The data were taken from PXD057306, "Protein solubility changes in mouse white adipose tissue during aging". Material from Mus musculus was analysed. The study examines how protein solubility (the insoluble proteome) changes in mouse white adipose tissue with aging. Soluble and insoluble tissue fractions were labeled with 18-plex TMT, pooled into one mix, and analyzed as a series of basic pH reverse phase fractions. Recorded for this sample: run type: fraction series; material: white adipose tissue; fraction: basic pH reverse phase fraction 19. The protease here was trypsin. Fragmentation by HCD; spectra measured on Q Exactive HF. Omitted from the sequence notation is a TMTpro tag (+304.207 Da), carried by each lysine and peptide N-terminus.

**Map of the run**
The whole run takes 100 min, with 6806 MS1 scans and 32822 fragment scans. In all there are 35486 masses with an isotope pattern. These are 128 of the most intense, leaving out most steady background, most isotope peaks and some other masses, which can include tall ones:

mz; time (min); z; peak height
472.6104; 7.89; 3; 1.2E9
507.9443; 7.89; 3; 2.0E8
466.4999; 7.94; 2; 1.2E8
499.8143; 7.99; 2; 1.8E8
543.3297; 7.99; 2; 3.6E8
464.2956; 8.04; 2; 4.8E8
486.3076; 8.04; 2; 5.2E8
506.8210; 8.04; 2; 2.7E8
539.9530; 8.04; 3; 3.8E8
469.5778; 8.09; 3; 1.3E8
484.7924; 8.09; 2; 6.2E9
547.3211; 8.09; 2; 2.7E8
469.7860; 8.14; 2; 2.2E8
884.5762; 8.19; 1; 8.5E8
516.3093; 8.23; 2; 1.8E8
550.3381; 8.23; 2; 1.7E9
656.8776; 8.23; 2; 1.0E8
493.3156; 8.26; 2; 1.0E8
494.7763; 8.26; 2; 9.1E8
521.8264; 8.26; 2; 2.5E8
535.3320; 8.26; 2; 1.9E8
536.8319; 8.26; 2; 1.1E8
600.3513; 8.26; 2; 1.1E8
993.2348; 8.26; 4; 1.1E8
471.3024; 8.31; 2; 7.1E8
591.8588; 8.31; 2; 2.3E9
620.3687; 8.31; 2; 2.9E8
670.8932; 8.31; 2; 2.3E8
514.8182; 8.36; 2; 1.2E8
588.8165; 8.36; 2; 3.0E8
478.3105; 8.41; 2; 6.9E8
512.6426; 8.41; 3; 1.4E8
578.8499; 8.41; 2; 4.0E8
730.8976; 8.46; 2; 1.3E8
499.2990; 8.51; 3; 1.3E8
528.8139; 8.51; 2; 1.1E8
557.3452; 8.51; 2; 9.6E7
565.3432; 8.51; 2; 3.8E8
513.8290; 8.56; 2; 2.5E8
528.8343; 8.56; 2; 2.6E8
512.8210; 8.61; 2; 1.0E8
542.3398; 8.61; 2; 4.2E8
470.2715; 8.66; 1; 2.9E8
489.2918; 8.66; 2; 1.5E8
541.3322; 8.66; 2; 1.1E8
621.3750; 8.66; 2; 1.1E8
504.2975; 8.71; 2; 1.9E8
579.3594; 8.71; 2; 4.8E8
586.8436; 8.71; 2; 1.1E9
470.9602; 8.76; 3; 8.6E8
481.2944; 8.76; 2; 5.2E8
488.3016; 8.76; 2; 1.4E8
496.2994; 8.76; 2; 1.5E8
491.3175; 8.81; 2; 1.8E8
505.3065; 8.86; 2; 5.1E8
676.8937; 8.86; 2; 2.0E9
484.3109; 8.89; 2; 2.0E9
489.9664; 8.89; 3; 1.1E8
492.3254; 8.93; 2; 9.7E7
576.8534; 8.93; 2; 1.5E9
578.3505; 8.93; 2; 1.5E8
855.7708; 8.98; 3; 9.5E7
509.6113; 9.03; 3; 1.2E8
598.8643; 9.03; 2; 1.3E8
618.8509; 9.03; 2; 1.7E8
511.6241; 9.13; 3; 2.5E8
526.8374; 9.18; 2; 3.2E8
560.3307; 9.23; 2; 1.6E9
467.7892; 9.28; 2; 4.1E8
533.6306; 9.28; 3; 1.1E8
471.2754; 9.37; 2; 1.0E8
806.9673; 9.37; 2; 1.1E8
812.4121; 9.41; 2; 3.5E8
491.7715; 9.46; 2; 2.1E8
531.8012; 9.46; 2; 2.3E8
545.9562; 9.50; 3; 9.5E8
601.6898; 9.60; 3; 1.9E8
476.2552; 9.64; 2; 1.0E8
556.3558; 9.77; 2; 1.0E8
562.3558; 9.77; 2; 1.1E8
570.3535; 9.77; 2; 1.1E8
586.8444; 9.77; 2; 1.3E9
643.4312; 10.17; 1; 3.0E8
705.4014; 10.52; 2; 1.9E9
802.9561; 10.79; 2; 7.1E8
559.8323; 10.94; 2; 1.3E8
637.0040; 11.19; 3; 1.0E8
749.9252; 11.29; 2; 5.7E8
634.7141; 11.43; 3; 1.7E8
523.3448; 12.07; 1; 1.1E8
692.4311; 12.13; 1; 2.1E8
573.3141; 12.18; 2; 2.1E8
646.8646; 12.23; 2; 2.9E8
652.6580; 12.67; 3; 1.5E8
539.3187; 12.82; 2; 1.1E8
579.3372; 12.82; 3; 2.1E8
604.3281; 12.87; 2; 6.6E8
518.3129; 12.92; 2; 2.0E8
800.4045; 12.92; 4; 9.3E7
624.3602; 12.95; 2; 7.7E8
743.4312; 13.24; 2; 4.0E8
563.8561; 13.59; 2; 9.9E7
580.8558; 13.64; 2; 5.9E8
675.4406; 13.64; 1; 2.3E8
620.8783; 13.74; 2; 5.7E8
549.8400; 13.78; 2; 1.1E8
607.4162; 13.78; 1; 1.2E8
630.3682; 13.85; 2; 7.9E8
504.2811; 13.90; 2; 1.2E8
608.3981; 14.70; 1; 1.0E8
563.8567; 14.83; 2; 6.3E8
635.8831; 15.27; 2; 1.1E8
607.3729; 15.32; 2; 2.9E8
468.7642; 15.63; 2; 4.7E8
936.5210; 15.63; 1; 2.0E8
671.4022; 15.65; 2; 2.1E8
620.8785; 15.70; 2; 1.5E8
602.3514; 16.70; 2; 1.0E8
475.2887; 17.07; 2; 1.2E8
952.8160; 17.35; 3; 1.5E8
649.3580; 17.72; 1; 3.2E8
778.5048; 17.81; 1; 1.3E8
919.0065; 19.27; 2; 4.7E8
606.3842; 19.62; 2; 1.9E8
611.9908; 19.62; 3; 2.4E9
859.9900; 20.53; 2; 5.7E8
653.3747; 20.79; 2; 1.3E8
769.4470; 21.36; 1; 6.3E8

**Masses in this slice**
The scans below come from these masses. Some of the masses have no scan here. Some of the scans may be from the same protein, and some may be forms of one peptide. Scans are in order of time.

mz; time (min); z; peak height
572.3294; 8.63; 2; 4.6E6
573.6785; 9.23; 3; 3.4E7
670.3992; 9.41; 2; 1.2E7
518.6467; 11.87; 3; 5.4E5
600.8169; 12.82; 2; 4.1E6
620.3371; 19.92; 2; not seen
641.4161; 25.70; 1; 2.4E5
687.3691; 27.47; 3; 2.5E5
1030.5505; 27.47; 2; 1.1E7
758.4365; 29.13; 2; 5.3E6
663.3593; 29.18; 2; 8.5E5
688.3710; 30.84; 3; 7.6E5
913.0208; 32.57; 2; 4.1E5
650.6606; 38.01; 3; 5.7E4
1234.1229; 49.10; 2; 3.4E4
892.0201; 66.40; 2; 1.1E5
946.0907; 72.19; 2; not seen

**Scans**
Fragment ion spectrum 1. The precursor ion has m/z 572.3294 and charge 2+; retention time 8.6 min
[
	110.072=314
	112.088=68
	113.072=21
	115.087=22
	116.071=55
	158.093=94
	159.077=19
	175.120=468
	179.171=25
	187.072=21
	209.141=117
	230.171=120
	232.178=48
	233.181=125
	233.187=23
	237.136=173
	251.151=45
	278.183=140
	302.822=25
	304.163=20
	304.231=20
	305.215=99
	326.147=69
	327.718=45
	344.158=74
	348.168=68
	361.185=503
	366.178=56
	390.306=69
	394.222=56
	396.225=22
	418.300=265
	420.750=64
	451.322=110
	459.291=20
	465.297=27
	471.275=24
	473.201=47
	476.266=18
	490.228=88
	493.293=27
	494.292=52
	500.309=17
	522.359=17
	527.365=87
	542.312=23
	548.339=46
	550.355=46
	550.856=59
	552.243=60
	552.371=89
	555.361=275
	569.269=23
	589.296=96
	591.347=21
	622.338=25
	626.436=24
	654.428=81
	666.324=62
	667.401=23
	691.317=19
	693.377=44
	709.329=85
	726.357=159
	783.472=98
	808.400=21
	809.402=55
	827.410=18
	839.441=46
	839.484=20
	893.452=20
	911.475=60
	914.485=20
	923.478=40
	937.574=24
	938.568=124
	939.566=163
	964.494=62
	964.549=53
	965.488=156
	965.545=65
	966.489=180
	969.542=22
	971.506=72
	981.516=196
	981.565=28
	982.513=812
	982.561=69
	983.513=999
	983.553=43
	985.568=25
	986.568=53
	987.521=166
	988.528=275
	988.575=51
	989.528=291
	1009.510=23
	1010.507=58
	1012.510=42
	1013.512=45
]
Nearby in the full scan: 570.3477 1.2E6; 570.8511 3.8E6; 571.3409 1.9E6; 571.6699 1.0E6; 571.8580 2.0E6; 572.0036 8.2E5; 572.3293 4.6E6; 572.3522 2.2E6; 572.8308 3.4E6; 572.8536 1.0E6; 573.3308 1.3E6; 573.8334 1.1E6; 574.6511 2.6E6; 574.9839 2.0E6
Suggested sequence: LHVEGER
Estimated probability: 99%
Also possible: none close
Protein: Laminin subunit beta-1 (Lamb1, P02469)
Peaks accounted for: 110.072 = imm(H); 112.088 = imm(R-NH3); 158.093 = y1-NH3; 175.120 = y1; 304.163 = y2; 305.215 = tag ion; 344.158 = y3-NH3; 348.168 = int(HVE-H2O); 361.185 = y3; 366.178 = int(HVE); 390.306 = a1; 418.300 = b1; 420.750 = b5^2; 473.201 = y4-NH3; 476.266 = b6-H2O^2; 490.228 = y4; 527.365 = a2; 555.361 = b2; 589.296 = y5; 626.436 = a3; 654.428 = b3; 709.329 = y6-NH3; 726.357 = y6; 783.472 = b4; 969.542 = b6

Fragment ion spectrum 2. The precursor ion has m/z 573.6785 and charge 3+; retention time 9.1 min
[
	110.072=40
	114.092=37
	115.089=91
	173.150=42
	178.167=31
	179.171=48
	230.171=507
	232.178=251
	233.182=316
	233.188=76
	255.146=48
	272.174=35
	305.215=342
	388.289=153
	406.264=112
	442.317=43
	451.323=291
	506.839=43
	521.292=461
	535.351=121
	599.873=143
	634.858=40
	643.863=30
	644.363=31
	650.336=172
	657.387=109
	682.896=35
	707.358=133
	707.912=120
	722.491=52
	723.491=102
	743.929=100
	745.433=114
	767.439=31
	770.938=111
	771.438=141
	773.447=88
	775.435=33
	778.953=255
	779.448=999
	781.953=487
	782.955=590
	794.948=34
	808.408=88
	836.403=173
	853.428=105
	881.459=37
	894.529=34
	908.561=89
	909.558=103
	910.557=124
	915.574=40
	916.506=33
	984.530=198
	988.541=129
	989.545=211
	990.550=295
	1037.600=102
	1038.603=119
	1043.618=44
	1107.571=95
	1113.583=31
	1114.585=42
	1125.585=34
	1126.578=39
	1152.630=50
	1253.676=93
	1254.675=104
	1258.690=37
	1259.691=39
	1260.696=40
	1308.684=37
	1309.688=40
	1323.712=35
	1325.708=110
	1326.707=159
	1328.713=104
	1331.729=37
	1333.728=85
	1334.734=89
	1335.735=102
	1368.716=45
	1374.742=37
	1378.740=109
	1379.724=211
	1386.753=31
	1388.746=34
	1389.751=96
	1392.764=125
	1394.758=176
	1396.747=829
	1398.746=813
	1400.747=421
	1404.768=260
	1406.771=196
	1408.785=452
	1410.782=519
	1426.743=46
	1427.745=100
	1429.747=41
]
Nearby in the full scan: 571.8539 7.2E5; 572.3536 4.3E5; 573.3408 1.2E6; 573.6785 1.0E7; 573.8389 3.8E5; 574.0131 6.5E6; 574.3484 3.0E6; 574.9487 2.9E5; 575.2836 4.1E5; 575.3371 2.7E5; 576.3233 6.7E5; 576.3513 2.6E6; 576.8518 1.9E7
Suggested sequence: TDEGEKK
Estimated probability: 90%
Also possible: none close
Protein: Laminin subunit beta-1 (Lamb1, P02469)
Peaks accounted for: 305.215 = tag ion; 406.264 = b1; 442.317 = y2^2; 451.323 = y1; 506.839 = y3^2; 521.292 = b2; 535.351 = y4^2; 599.873 = y5^2; 634.858 = b6^2; 650.336 = b3; 657.387 = y6^2; 707.358 = b4; 808.408 = a5; 836.403 = b5

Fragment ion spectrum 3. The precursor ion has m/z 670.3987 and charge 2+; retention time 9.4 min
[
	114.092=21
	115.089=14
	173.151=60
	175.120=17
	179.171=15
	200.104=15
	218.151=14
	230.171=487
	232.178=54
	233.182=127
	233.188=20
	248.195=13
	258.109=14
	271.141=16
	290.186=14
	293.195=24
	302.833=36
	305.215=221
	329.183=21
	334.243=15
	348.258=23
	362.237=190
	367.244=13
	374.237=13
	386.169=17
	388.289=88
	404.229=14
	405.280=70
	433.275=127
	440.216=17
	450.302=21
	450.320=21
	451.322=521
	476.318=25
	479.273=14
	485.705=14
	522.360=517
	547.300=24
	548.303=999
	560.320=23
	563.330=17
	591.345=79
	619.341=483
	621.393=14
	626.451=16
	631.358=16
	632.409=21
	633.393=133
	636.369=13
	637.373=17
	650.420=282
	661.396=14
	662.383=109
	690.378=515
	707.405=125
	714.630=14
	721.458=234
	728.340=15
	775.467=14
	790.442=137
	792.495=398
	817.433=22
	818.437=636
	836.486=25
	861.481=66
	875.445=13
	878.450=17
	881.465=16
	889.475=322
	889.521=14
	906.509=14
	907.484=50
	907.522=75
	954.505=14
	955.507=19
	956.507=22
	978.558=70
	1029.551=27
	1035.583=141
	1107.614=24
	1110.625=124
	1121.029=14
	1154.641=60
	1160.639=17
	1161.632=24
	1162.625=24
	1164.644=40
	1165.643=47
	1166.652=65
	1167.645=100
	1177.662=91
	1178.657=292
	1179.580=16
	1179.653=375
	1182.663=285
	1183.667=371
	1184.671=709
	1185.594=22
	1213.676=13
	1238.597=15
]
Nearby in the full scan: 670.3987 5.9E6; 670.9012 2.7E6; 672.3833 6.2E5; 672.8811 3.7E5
Suggested sequence: GADAAQAK
Estimated probability: 99%
Also possible: none close
Protein: Polypeptide N-acetylgalactosaminyltransferase 2 (Galnt2, Q6PB93)
Peaks accounted for: 200.104 = int(AQ); 258.109 = int(ADA); 271.141 = int(AAQ); 305.215 = tag ion; 334.243 = a1; 362.237 = b1; 386.169 = int(DAAQ); 405.280 = a2; 433.275 = b2; 451.322 = y1; 522.360 = y2; 548.303 = b3; 591.345 = a4; 619.341 = b4; 632.409 = y3-H2O; 633.393 = y3-NH3; 650.420 = y3; 661.396 = parent-H2O^2; 662.383 = a5; 690.378 = b5; 721.458 = y4; 775.467 = y5-NH3; 790.442 = a6; 792.495 = y5; 818.437 = b6; 861.481 = a7; 889.475 = b7; 907.522 = y6; 978.558 = y7

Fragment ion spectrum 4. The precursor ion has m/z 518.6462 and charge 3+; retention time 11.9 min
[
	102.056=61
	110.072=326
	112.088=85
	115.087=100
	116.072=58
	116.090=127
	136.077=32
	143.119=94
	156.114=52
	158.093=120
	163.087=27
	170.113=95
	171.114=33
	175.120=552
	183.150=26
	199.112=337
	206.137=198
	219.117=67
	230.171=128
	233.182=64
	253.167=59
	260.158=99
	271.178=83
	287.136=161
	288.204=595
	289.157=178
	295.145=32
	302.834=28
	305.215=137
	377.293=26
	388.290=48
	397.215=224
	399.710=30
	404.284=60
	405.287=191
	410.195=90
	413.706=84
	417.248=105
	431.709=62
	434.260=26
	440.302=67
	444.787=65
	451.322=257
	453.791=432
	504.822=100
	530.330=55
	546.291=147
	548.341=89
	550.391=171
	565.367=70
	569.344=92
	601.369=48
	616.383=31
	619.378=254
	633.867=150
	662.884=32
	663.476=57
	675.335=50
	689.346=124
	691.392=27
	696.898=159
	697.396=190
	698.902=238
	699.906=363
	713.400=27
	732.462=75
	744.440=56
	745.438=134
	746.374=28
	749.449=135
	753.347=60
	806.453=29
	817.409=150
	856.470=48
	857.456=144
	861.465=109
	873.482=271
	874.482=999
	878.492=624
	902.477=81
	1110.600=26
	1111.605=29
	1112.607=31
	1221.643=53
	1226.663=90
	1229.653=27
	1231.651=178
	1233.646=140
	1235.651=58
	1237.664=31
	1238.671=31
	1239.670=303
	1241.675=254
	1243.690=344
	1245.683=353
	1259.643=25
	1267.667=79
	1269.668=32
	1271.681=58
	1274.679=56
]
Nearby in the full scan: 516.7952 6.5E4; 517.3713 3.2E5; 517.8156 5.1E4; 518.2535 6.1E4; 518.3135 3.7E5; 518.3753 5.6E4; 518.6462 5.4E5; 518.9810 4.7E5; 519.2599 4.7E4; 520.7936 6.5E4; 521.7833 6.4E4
Suggested sequence: KAAEEELR
Estimated probability: 99%
Also possible: none close
Protein: Sterile alpha motif domain-containing protein 9-like (Samd9l, Q69Z37)
Peaks accounted for: 102.056 = imm(E); 112.088 = imm(R-NH3); 158.093 = y1-NH3; 175.120 = y1; 271.178 = y2-NH3; 288.204 = y2; 305.215 = tag ion; 417.248 = y3; 440.302 = b3^2; 504.822 = b4^2; 546.291 = y4; 569.344 = b5^2; 633.867 = b6^2; 675.335 = y5; 746.374 = y6; 817.409 = y7

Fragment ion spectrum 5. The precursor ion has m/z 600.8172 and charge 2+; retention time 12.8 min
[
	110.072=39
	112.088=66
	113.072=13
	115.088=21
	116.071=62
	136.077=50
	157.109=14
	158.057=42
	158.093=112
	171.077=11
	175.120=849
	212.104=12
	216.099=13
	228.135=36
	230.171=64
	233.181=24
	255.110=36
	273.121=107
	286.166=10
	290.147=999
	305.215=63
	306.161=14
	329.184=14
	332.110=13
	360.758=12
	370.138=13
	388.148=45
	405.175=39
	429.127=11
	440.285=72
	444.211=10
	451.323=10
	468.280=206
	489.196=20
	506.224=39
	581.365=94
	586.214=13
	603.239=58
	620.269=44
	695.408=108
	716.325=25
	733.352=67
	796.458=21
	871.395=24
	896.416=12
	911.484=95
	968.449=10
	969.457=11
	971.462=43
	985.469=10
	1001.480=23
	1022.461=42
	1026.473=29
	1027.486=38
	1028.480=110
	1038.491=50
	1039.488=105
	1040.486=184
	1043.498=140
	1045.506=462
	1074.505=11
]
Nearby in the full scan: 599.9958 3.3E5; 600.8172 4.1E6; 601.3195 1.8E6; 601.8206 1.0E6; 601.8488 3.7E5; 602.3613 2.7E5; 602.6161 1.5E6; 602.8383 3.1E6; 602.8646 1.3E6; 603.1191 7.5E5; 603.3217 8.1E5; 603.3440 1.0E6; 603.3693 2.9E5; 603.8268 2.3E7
Suggested sequence: YLNTDDR
Estimated probability: 99%
Also possible: none close
Protein: N-acyl-phosphatidylethanolamine-hydrolyzing phospholipase D (Napepld, Q8BH82)
Peaks accounted for: 112.088 = imm(R-NH3); 136.077 = imm(Y); 157.109 = y1-H2O; 158.093 = y1-NH3; 175.120 = y1; 216.099 = int(NT); 228.135 = int(LN); 273.121 = y2-NH3; 290.147 = y2; 305.215 = tag ion; 329.184 = int(LNT); 332.110 = int(TDD); 388.148 = y3-NH3; 405.175 = y3; 440.285 = a1; 444.211 = int(LNTD); 468.280 = b1; 489.196 = y4-NH3; 506.224 = y4; 581.365 = b2; 603.239 = y5-NH3; 620.269 = y5; 695.408 = b3; 716.325 = y6-NH3; 733.352 = y6; 796.458 = b4; 911.484 = b5

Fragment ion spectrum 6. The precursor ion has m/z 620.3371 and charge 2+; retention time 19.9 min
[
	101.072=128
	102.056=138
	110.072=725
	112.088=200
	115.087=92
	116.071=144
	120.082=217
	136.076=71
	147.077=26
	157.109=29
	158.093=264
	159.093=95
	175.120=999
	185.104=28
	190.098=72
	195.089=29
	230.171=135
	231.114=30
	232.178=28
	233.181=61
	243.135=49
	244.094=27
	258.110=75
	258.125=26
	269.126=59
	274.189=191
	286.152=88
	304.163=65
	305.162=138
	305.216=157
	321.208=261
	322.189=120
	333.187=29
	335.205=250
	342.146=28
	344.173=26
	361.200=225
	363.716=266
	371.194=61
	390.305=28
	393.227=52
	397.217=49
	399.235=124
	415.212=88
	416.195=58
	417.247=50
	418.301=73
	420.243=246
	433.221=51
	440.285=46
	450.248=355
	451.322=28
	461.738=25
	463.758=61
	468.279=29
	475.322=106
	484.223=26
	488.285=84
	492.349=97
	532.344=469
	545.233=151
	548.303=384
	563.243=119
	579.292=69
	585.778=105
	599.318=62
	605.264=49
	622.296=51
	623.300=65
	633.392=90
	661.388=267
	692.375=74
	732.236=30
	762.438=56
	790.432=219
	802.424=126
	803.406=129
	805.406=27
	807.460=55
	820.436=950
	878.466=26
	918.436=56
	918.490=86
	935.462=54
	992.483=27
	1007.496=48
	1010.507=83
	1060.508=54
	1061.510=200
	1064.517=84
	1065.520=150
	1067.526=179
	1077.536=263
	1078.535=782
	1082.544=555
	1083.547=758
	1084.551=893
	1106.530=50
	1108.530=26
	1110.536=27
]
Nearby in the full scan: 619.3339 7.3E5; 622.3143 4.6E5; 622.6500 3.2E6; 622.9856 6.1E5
Suggested sequence: DQLEQFR
Estimated probability: 90%
Also possible: none close
Protein: Carbonic anhydrase 5B, mitochondrial (Ca5b, Q9QZA0)
Peaks accounted for: 101.072 = imm(Q); 102.056 = imm(E); 112.088 = imm(R-NH3); 120.082 = imm(F); 157.109 = y1-H2O; 158.093 = y1-NH3; 175.120 = y1; 305.162 = y2-NH3; 305.216 = tag ion; 322.189 = y2; 371.194 = int(QLE); 420.243 = b1; 433.221 = y3-NH3; 450.248 = y3; 548.303 = b2; 579.292 = y4; 633.392 = a3; 661.388 = b3; 692.375 = y5; 762.438 = a4; 790.432 = b4; 802.424 = y6-H2O; 803.406 = y6-NH3; 820.436 = y6; 918.490 = b5

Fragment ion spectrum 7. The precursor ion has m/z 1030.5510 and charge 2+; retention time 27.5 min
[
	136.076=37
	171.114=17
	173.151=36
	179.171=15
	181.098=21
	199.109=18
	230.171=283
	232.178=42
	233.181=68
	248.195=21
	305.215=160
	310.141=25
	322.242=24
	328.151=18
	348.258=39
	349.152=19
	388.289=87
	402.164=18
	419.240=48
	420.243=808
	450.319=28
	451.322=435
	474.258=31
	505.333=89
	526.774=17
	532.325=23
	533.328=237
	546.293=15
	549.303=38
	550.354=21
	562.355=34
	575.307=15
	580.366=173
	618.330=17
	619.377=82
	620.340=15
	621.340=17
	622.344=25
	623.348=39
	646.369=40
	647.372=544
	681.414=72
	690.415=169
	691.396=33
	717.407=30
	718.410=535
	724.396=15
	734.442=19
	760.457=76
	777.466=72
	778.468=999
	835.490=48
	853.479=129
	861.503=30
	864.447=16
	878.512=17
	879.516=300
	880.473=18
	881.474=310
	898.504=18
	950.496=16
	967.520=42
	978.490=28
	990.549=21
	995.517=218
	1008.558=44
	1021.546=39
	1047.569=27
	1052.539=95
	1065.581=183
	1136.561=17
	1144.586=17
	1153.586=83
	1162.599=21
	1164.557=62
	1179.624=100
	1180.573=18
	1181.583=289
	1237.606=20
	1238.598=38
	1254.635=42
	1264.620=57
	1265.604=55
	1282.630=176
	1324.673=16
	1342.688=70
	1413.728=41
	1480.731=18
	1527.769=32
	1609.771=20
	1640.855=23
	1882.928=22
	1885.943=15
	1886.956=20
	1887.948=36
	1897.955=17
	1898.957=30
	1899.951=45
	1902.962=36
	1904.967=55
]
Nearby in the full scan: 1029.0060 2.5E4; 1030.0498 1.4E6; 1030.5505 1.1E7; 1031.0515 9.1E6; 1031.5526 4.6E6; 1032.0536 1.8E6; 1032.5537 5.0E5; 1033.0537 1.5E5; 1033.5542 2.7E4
Suggested sequence: DINAYNGETPTEK
Estimated probability: 99%
Also possible: none close
Protein: Peroxiredoxin-6 (Prdx6, O08709)
Peaks accounted for: 136.076 = imm(Y); 171.114 = int(TP-CO); 181.098 = int(TP-H2O); 199.109 = int(TP); 305.215 = tag ion; 310.141 = int(ETP-H2O); 328.151 = int(ETP); 349.152 = int(NAY); 402.164 = int(NGET); 420.243 = b1; 451.322 = y1; 505.333 = a2; 533.328 = b2; 562.355 = y2-H2O; 580.366 = y2; 619.377 = a3; 647.372 = b3; 681.414 = y3; 690.415 = a4; 718.410 = b4; 760.457 = y4-H2O; 778.468 = y4; 853.479 = a5; 861.503 = y5-H2O; 864.447 = b5-NH3; 879.516 = y5; 881.474 = b5; 967.520 = a6; 978.490 = b6-NH3; 990.549 = y6-H2O; 995.517 = b6; 1008.558 = y6; 1021.546 = parent-H2O^2; 1047.569 = y7-H2O; 1052.539 = b7; 1065.581 = y7; 1153.586 = a8; 1162.599 = y8-NH3; 1164.557 = b8-NH3; 1179.624 = y8; 1181.583 = b8; 1254.635 = a9; 1264.620 = b9-H2O; 1265.604 = b9-NH3; 1282.630 = b9; 1324.673 = y9-H2O; 1342.688 = y9; 1413.728 = y10; 1480.731 = b11; 1527.769 = y11; 1609.771 = b12; 1640.855 = y12

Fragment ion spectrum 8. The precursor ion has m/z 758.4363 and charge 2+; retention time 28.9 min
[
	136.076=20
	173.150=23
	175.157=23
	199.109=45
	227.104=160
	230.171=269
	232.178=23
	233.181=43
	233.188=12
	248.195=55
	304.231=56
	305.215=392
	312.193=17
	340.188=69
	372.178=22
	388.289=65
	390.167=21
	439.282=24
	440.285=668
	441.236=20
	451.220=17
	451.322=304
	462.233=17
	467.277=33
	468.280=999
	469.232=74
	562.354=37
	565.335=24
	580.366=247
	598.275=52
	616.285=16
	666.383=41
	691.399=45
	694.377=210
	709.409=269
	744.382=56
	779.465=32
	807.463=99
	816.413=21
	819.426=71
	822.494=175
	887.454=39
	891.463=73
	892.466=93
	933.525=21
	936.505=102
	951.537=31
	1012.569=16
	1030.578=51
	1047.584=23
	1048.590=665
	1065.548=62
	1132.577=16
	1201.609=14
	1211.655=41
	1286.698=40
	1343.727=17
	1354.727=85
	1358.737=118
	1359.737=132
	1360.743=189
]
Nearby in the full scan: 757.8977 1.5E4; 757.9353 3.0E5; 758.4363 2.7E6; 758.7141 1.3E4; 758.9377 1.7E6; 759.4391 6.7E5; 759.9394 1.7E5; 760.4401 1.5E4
Suggested sequence: YPEIEEK
Estimated probability: 99%
Also possible: none close
Protein: Cytochrome P450 2E1 (Cyp2e1, Q05421)
Peaks accounted for: 136.076 = imm(Y); 199.109 = int(PE-CO); 227.104 = int(PE); 305.215 = tag ion; 340.188 = int(PEI); 372.178 = int(EIE); 440.285 = a1; 451.322 = y1; 468.280 = b1; 469.232 = int(PEIE); 562.354 = y2-H2O; 565.335 = b2; 580.366 = y2; 598.275 = int(PEIEE); 666.383 = a3; 691.399 = y3-H2O; 694.377 = b3; 709.409 = y3; 779.465 = a4; 807.463 = b4; 822.494 = y4; 933.525 = y5-H2O; 936.505 = b5; 951.537 = y5; 1030.578 = y6-H2O; 1048.590 = y6; 1065.548 = b6

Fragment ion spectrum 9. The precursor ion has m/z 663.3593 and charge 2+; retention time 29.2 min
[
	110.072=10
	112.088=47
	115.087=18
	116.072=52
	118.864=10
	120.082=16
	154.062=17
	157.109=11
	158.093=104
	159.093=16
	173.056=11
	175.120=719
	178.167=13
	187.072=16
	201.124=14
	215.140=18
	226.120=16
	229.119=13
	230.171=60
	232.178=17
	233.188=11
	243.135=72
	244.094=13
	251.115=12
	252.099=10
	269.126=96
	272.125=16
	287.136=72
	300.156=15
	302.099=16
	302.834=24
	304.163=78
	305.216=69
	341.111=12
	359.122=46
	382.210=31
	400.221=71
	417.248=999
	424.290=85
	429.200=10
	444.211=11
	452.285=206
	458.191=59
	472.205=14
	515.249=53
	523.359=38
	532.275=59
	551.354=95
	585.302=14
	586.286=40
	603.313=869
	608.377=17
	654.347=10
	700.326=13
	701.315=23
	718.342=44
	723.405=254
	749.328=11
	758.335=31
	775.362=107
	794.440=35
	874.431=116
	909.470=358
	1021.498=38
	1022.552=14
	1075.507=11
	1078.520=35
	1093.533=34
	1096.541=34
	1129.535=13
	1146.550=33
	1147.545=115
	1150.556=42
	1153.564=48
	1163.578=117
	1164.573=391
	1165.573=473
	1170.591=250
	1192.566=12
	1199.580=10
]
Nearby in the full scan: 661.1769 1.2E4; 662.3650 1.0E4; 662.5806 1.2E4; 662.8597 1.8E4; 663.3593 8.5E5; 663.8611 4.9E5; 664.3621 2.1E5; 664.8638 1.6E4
Suggested sequence: FVGDADLER
Estimated probability: 99%
Also possible: none close
Protein: Catenin delta-1 (Ctnnd1, P30999)
Peaks accounted for: 112.088 = imm(R-NH3); 120.082 = imm(F); 157.109 = y1-H2O; 158.093 = y1-NH3; 173.056 = int(GD); 175.120 = y1; 187.072 = int(DA); 201.124 = int(DL-CO); 215.140 = int(LE-CO); 229.119 = int(DL); 243.135 = int(LE); 244.094 = int(GDA); 272.125 = int(VGD); 287.136 = y2-NH3; 300.156 = int(ADL); 302.099 = int(DAD); 304.163 = y2; 305.216 = tag ion; 359.122 = int(GDAD); 400.221 = y3-NH3; 417.248 = y3; 424.290 = a1; 429.200 = int(ADLE); 452.285 = b1; 515.249 = y4-NH3; 523.359 = a2; 532.275 = y4; 551.354 = b2; 585.302 = y5-H2O; 586.286 = y5-NH3; 603.313 = y5; 608.377 = b3; 654.347 = parent-H2O^2; 700.326 = y6-H2O; 701.315 = y6-NH3; 718.342 = y6; 723.405 = b4; 758.335 = y7-NH3; 775.362 = y7; 794.440 = b5; 874.431 = y8; 909.470 = b6; 1022.552 = b7

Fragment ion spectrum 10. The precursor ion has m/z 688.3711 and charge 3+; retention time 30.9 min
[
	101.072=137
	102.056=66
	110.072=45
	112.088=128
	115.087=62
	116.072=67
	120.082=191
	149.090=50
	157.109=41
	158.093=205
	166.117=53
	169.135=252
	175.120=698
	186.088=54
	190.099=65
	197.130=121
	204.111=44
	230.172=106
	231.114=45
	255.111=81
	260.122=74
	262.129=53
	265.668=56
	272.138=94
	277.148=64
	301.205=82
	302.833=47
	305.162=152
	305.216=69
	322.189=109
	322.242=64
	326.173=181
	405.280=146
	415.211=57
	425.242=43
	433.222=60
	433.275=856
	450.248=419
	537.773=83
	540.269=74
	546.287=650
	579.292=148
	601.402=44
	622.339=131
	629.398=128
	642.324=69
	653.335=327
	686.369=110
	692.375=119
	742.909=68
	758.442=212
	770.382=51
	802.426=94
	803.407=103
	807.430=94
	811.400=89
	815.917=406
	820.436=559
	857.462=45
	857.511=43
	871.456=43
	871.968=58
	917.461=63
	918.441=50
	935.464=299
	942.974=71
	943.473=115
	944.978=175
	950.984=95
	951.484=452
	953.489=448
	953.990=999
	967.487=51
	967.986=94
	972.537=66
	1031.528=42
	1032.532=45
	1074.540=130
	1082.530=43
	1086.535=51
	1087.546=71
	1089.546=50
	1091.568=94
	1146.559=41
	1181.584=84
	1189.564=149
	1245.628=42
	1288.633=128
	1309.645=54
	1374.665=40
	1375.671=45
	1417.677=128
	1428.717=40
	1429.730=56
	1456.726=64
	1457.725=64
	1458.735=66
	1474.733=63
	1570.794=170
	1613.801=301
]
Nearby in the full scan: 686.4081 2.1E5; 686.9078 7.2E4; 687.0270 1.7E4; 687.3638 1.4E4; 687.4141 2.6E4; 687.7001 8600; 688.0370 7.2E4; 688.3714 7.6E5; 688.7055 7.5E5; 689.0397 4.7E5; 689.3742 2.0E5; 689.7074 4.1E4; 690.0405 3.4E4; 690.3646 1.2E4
Relative to scan 6, the neutral mass is about 823.43 Da heavier. Shared peaks include scan 6's y1, y2, y3, y4, y5 and y6.
Suggested sequence: QPVEVDRDQLEQFR
Estimated probability: 99%
Also possible: none close
Protein: Carbonic anhydrase 5B, mitochondrial (Ca5b, Q9QZA0)
Peaks accounted for: 101.072 = imm(Q); 102.056 = imm(E); 112.088 = imm(R-NH3); 120.082 = imm(F); 157.109 = y1-H2O; 158.093 = y1-NH3; 169.135 = int(PV-CO); 175.120 = y1; 197.130 = int(PV); 272.138 = int(DR); 305.162 = y2-NH3; 305.216 = tag ion; 322.189 = y2; 326.173 = int(PVE); 405.280 = a1; 425.242 = int(PVEV); 433.222 = y3-NH3; 433.275 = b1; 450.248 = y3; 537.773 = y8-NH3^2; 540.269 = int(PVEVD); 546.287 = y8^2; 579.292 = y4; 601.402 = a3; 622.339 = b8^2; 629.398 = b3; 653.335 = y10^2; 686.369 = b9^2; 692.375 = y5; 742.909 = b10^2; 758.442 = b4; 802.426 = y6-H2O; 803.407 = y6-NH3; 807.430 = b11^2; 815.917 = y13^2; 820.436 = y6; 857.511 = b5; 871.456 = b12^2; 917.461 = y7-H2O; 918.441 = y7-NH3; 935.464 = y7; 972.537 = b6; 1074.540 = y8-NH3; 1091.568 = y8; 1189.564 = y9-NH3; 1288.633 = y10-NH3; 1417.677 = y11-NH3; 1613.801 = y13-NH3

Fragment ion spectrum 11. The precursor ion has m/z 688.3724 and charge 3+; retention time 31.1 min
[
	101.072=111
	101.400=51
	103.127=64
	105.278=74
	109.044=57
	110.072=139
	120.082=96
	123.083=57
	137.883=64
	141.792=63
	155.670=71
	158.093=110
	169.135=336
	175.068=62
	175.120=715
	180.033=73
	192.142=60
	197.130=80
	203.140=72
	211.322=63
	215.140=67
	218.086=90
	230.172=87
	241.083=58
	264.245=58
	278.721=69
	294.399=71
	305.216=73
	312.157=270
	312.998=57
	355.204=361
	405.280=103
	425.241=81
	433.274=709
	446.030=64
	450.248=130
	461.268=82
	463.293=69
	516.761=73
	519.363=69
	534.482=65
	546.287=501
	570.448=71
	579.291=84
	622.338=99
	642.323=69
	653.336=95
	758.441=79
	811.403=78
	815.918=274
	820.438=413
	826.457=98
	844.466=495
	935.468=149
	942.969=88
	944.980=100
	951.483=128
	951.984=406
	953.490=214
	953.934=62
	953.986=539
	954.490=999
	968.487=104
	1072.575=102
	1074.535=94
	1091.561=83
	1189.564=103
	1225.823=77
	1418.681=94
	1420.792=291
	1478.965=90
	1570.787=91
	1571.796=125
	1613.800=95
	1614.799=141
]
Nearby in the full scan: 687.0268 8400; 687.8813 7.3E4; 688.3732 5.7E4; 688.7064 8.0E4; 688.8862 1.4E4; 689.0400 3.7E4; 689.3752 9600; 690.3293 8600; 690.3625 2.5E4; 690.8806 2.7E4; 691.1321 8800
The same precursor as scan 10 and at about the same time. The peaks in common include scan 10's y3, y4, y6, y7, y8, y8^2, y10^2 and y13^2.
Suggested sequence: QPVEVDRDQLEQFR
Estimated probability: 99%
Also possible: none close
Protein: Carbonic anhydrase 5B, mitochondrial (Ca5b, Q9QZA0)
Peaks accounted for: 101.072 = imm(Q); 120.082 = imm(F); 158.093 = y1-NH3; 175.120 = y1; 305.216 = tag ion; 405.280 = a1; 425.241 = int(PVEV); 433.274 = b1; 450.248 = y3; 546.287 = y8^2; 579.291 = y4; 622.338 = b8^2; 653.336 = y10^2; 758.441 = b4; 815.918 = y13^2; 820.438 = y6; 935.468 = y7; 1074.535 = y8-NH3; 1091.561 = y8; 1189.564 = y9-NH3; 1613.800 = y13-NH3; 1614.799 = y13-NH3 iso1

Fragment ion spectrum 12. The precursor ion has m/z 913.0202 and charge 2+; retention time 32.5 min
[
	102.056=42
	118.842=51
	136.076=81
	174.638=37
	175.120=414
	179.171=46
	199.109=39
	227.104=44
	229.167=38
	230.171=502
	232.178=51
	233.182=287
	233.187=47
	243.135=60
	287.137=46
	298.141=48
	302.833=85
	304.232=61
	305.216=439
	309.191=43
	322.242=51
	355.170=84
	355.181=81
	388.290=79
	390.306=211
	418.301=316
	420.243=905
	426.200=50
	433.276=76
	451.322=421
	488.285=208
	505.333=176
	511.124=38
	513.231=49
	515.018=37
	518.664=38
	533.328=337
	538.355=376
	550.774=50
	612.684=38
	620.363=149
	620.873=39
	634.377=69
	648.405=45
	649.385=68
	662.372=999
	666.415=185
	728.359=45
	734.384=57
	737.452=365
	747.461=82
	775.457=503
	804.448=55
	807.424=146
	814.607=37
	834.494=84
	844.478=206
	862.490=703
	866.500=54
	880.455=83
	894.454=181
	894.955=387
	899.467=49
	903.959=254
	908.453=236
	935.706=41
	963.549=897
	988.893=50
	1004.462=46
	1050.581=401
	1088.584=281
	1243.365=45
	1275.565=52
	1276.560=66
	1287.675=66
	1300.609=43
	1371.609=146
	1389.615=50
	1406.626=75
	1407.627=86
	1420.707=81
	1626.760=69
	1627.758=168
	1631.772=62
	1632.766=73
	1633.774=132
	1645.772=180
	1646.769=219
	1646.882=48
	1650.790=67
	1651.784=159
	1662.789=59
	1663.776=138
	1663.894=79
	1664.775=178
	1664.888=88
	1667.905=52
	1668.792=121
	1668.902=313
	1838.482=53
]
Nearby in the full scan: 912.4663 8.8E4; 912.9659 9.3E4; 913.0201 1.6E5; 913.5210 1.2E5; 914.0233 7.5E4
Suggested sequence: DIELSPEAQSK
Estimated probability: 99%
Also possible: none close
Protein: Monofunctional C1-tetrahydrofolate synthase, mitochondrial (Mthfd1l, Q3V3R1)
Peaks accounted for: 102.056 = imm(E); 199.109 = int(PE-CO); 227.104 = int(PE); 243.135 = int(IE); 287.137 = int(AQS); 298.141 = int(PEA); 305.216 = tag ion; 420.243 = b1; 426.200 = int(PEAQ); 451.322 = y1; 505.333 = a2; 513.231 = int(PEAQS); 533.328 = b2; 538.355 = y2; 634.377 = a3; 648.405 = y3-H2O; 649.385 = y3-NH3; 662.372 = b3; 666.415 = y3; 737.452 = y4; 747.461 = a4; 775.457 = b4; 834.494 = a5; 844.478 = b5-H2O; 862.490 = b5; 866.500 = y5; 963.549 = y6; 1050.581 = y7; 1088.584 = b7; 1287.675 = b9

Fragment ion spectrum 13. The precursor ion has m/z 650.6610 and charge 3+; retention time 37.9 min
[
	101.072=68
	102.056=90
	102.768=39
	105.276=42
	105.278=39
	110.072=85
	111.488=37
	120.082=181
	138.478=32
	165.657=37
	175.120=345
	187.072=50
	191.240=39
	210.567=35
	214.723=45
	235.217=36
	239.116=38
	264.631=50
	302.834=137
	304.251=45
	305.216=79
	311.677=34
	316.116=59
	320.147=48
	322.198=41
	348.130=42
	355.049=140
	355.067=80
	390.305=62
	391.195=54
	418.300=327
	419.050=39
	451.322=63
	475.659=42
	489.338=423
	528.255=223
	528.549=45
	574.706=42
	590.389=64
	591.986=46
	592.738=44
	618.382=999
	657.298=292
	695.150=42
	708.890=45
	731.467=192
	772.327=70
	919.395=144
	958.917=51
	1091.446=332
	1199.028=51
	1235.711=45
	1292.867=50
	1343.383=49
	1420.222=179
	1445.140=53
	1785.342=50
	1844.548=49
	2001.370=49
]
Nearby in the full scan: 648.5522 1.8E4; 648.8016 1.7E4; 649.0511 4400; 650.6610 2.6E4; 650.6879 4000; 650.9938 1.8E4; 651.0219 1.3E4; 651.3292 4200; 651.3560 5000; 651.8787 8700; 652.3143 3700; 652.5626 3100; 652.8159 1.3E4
Suggested sequence: LAELQGDFDEHTDR
Estimated probability: 99%
Also possible: none close
Protein: Isoform 2 of Inhibitor of nuclear factor kappa-B kinase-interacting protein (Ikbip, Q9DBZ1-2)
Peaks accounted for: 101.072 = imm(Q); 102.056 = imm(E); 110.072 = imm(H); 120.082 = imm(F); 175.120 = y1; 239.116 = int(HT); 264.631 = y4^2; 305.216 = tag ion; 320.147 = y5-H2O^2; 390.305 = a1; 391.195 = y3; 418.300 = b1; 489.338 = b2; 528.255 = y4; 590.389 = a3; 618.382 = b3; 657.298 = y5; 731.467 = b4; 772.327 = y6; 919.395 = y7; 1091.446 = y9

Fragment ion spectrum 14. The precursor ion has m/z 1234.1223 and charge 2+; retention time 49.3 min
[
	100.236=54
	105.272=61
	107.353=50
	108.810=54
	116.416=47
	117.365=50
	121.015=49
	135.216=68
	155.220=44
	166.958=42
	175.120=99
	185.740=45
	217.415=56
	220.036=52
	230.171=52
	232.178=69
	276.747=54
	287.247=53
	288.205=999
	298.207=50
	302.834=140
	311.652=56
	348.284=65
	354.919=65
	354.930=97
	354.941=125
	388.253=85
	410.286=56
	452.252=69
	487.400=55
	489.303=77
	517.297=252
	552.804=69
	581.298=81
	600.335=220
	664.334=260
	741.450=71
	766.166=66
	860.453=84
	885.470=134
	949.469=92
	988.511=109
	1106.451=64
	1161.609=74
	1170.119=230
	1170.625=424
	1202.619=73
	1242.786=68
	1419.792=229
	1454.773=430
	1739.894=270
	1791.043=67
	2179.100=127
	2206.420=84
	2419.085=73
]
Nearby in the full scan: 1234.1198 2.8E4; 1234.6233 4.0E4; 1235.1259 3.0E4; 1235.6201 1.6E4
Suggested sequence: M[Oxidation]EM[Oxidation]PSTPQQLQNLTEDIR
Estimated probability: 90%
Also possible: none close
Protein: Laminin subunit beta-1 (Lamb1, P02469)
Peaks accounted for: 175.120 = y1; 288.205 = y2; 452.252 = b1; 517.297 = b2-CH4SO; 581.298 = b2; 664.334 = b3-CH4SO; 860.453 = y7; 949.469 = b6-CH4SO; 988.511 = y8; 1454.773 = y12; 1739.894 = y15

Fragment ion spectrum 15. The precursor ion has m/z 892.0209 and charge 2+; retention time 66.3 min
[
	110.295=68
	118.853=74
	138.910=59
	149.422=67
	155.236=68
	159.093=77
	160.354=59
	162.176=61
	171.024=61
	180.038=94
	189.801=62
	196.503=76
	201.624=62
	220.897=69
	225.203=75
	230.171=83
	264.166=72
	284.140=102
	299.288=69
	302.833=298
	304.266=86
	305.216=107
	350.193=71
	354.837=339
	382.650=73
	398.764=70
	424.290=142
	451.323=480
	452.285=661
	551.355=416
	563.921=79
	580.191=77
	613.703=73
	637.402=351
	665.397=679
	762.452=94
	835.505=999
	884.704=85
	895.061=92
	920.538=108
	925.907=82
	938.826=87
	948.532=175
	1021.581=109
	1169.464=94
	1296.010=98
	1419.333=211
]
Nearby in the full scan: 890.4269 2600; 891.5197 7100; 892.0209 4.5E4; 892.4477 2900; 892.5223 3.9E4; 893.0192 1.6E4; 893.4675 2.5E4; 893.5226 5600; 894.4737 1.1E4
Suggested sequence: FVNPWPTWK
Estimated probability: 99%
Also possible: none close
Protein: N-acyl-phosphatidylethanolamine-hydrolyzing phospholipase D (Napepld, Q8BH82)
Peaks accounted for: 159.093 = imm(W); 284.140 = int(PW); 305.216 = tag ion; 424.290 = a1; 451.323 = y1; 452.285 = b1; 551.355 = b2; 637.402 = y2; 665.397 = b3; 762.452 = b4; 835.505 = y4; 920.538 = a5; 948.532 = b5; 1021.581 = y5

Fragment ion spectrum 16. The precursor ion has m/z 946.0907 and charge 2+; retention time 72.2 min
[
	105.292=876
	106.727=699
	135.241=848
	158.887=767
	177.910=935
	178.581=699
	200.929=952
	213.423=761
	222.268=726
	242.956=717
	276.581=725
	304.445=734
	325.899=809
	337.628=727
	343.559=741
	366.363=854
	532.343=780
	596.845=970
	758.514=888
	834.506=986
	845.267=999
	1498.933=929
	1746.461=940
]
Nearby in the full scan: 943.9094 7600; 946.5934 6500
Suggested sequence: NIIIWLPTGAGK
Estimated probability: 90%
Also possible: none close
Protein: ATP-dependent RNA helicase DHX58 (Dhx58, Q99J87)
Peaks accounted for: 532.343 = b2; 758.514 = b4; 834.506 = y6

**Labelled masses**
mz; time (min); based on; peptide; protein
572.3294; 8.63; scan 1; LHVEGER; Lamb1
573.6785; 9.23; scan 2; TDEGEKK; Lamb1
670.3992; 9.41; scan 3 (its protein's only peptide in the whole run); GADAAQAK; Galnt2 (rests on one peptide)
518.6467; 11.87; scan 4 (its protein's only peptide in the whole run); KAAEEELR; Samd9l (rests on one peptide)
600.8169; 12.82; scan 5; YLNTDDR; Napepld
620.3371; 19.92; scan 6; DQLEQFR; Ca5b
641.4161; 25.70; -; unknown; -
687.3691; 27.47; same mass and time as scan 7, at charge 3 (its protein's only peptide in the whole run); DINAYNGETPTEK; Prdx6 (rests on one peptide)
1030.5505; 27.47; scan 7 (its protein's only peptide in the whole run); DINAYNGETPTEK; Prdx6 (rests on one peptide)
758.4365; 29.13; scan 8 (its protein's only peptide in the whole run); YPEIEEK; Cyp2e1 (rests on one peptide)
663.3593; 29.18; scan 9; FVGDADLER; Ctnnd1
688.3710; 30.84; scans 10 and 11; QPVEVDRDQLEQFR; Ca5b
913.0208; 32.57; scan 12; DIELSPEAQSK; Mthfd1l
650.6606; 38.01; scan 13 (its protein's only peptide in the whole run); LAELQGDFDEHTDR; Ikbip (rests on one peptide)
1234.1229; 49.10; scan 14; M[Oxidation]EM[Oxidation]PSTPQQLQNLTEDIR; Lamb1
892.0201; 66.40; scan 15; FVNPWPTWK; Napepld
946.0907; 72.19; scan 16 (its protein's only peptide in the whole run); NIIIWLPTGAGK; Dhx58 (rests on one peptide)

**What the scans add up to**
- Scans 1, 2 and 14: 3 peptides of Laminin subunit beta-1 (Lamb1, P02469). These scans cover residues 430-436, 1418-1424 and 1531-1548 of its 1786 residues.
- Scans 5 and 15: 2 peptides of N-acyl-phosphatidylethanolamine-hydrolyzing phospholipase D (Napepld, Q8BH82). These scans cover residues 65-73 and 385-391 of its 396 residues.
- Scans 6, 10 and 11: 2 peptides of Carbonic anhydrase 5B, mitochondrial (Ca5b, Q9QZA0). These scans cover residues 250-263 of its 317 residues.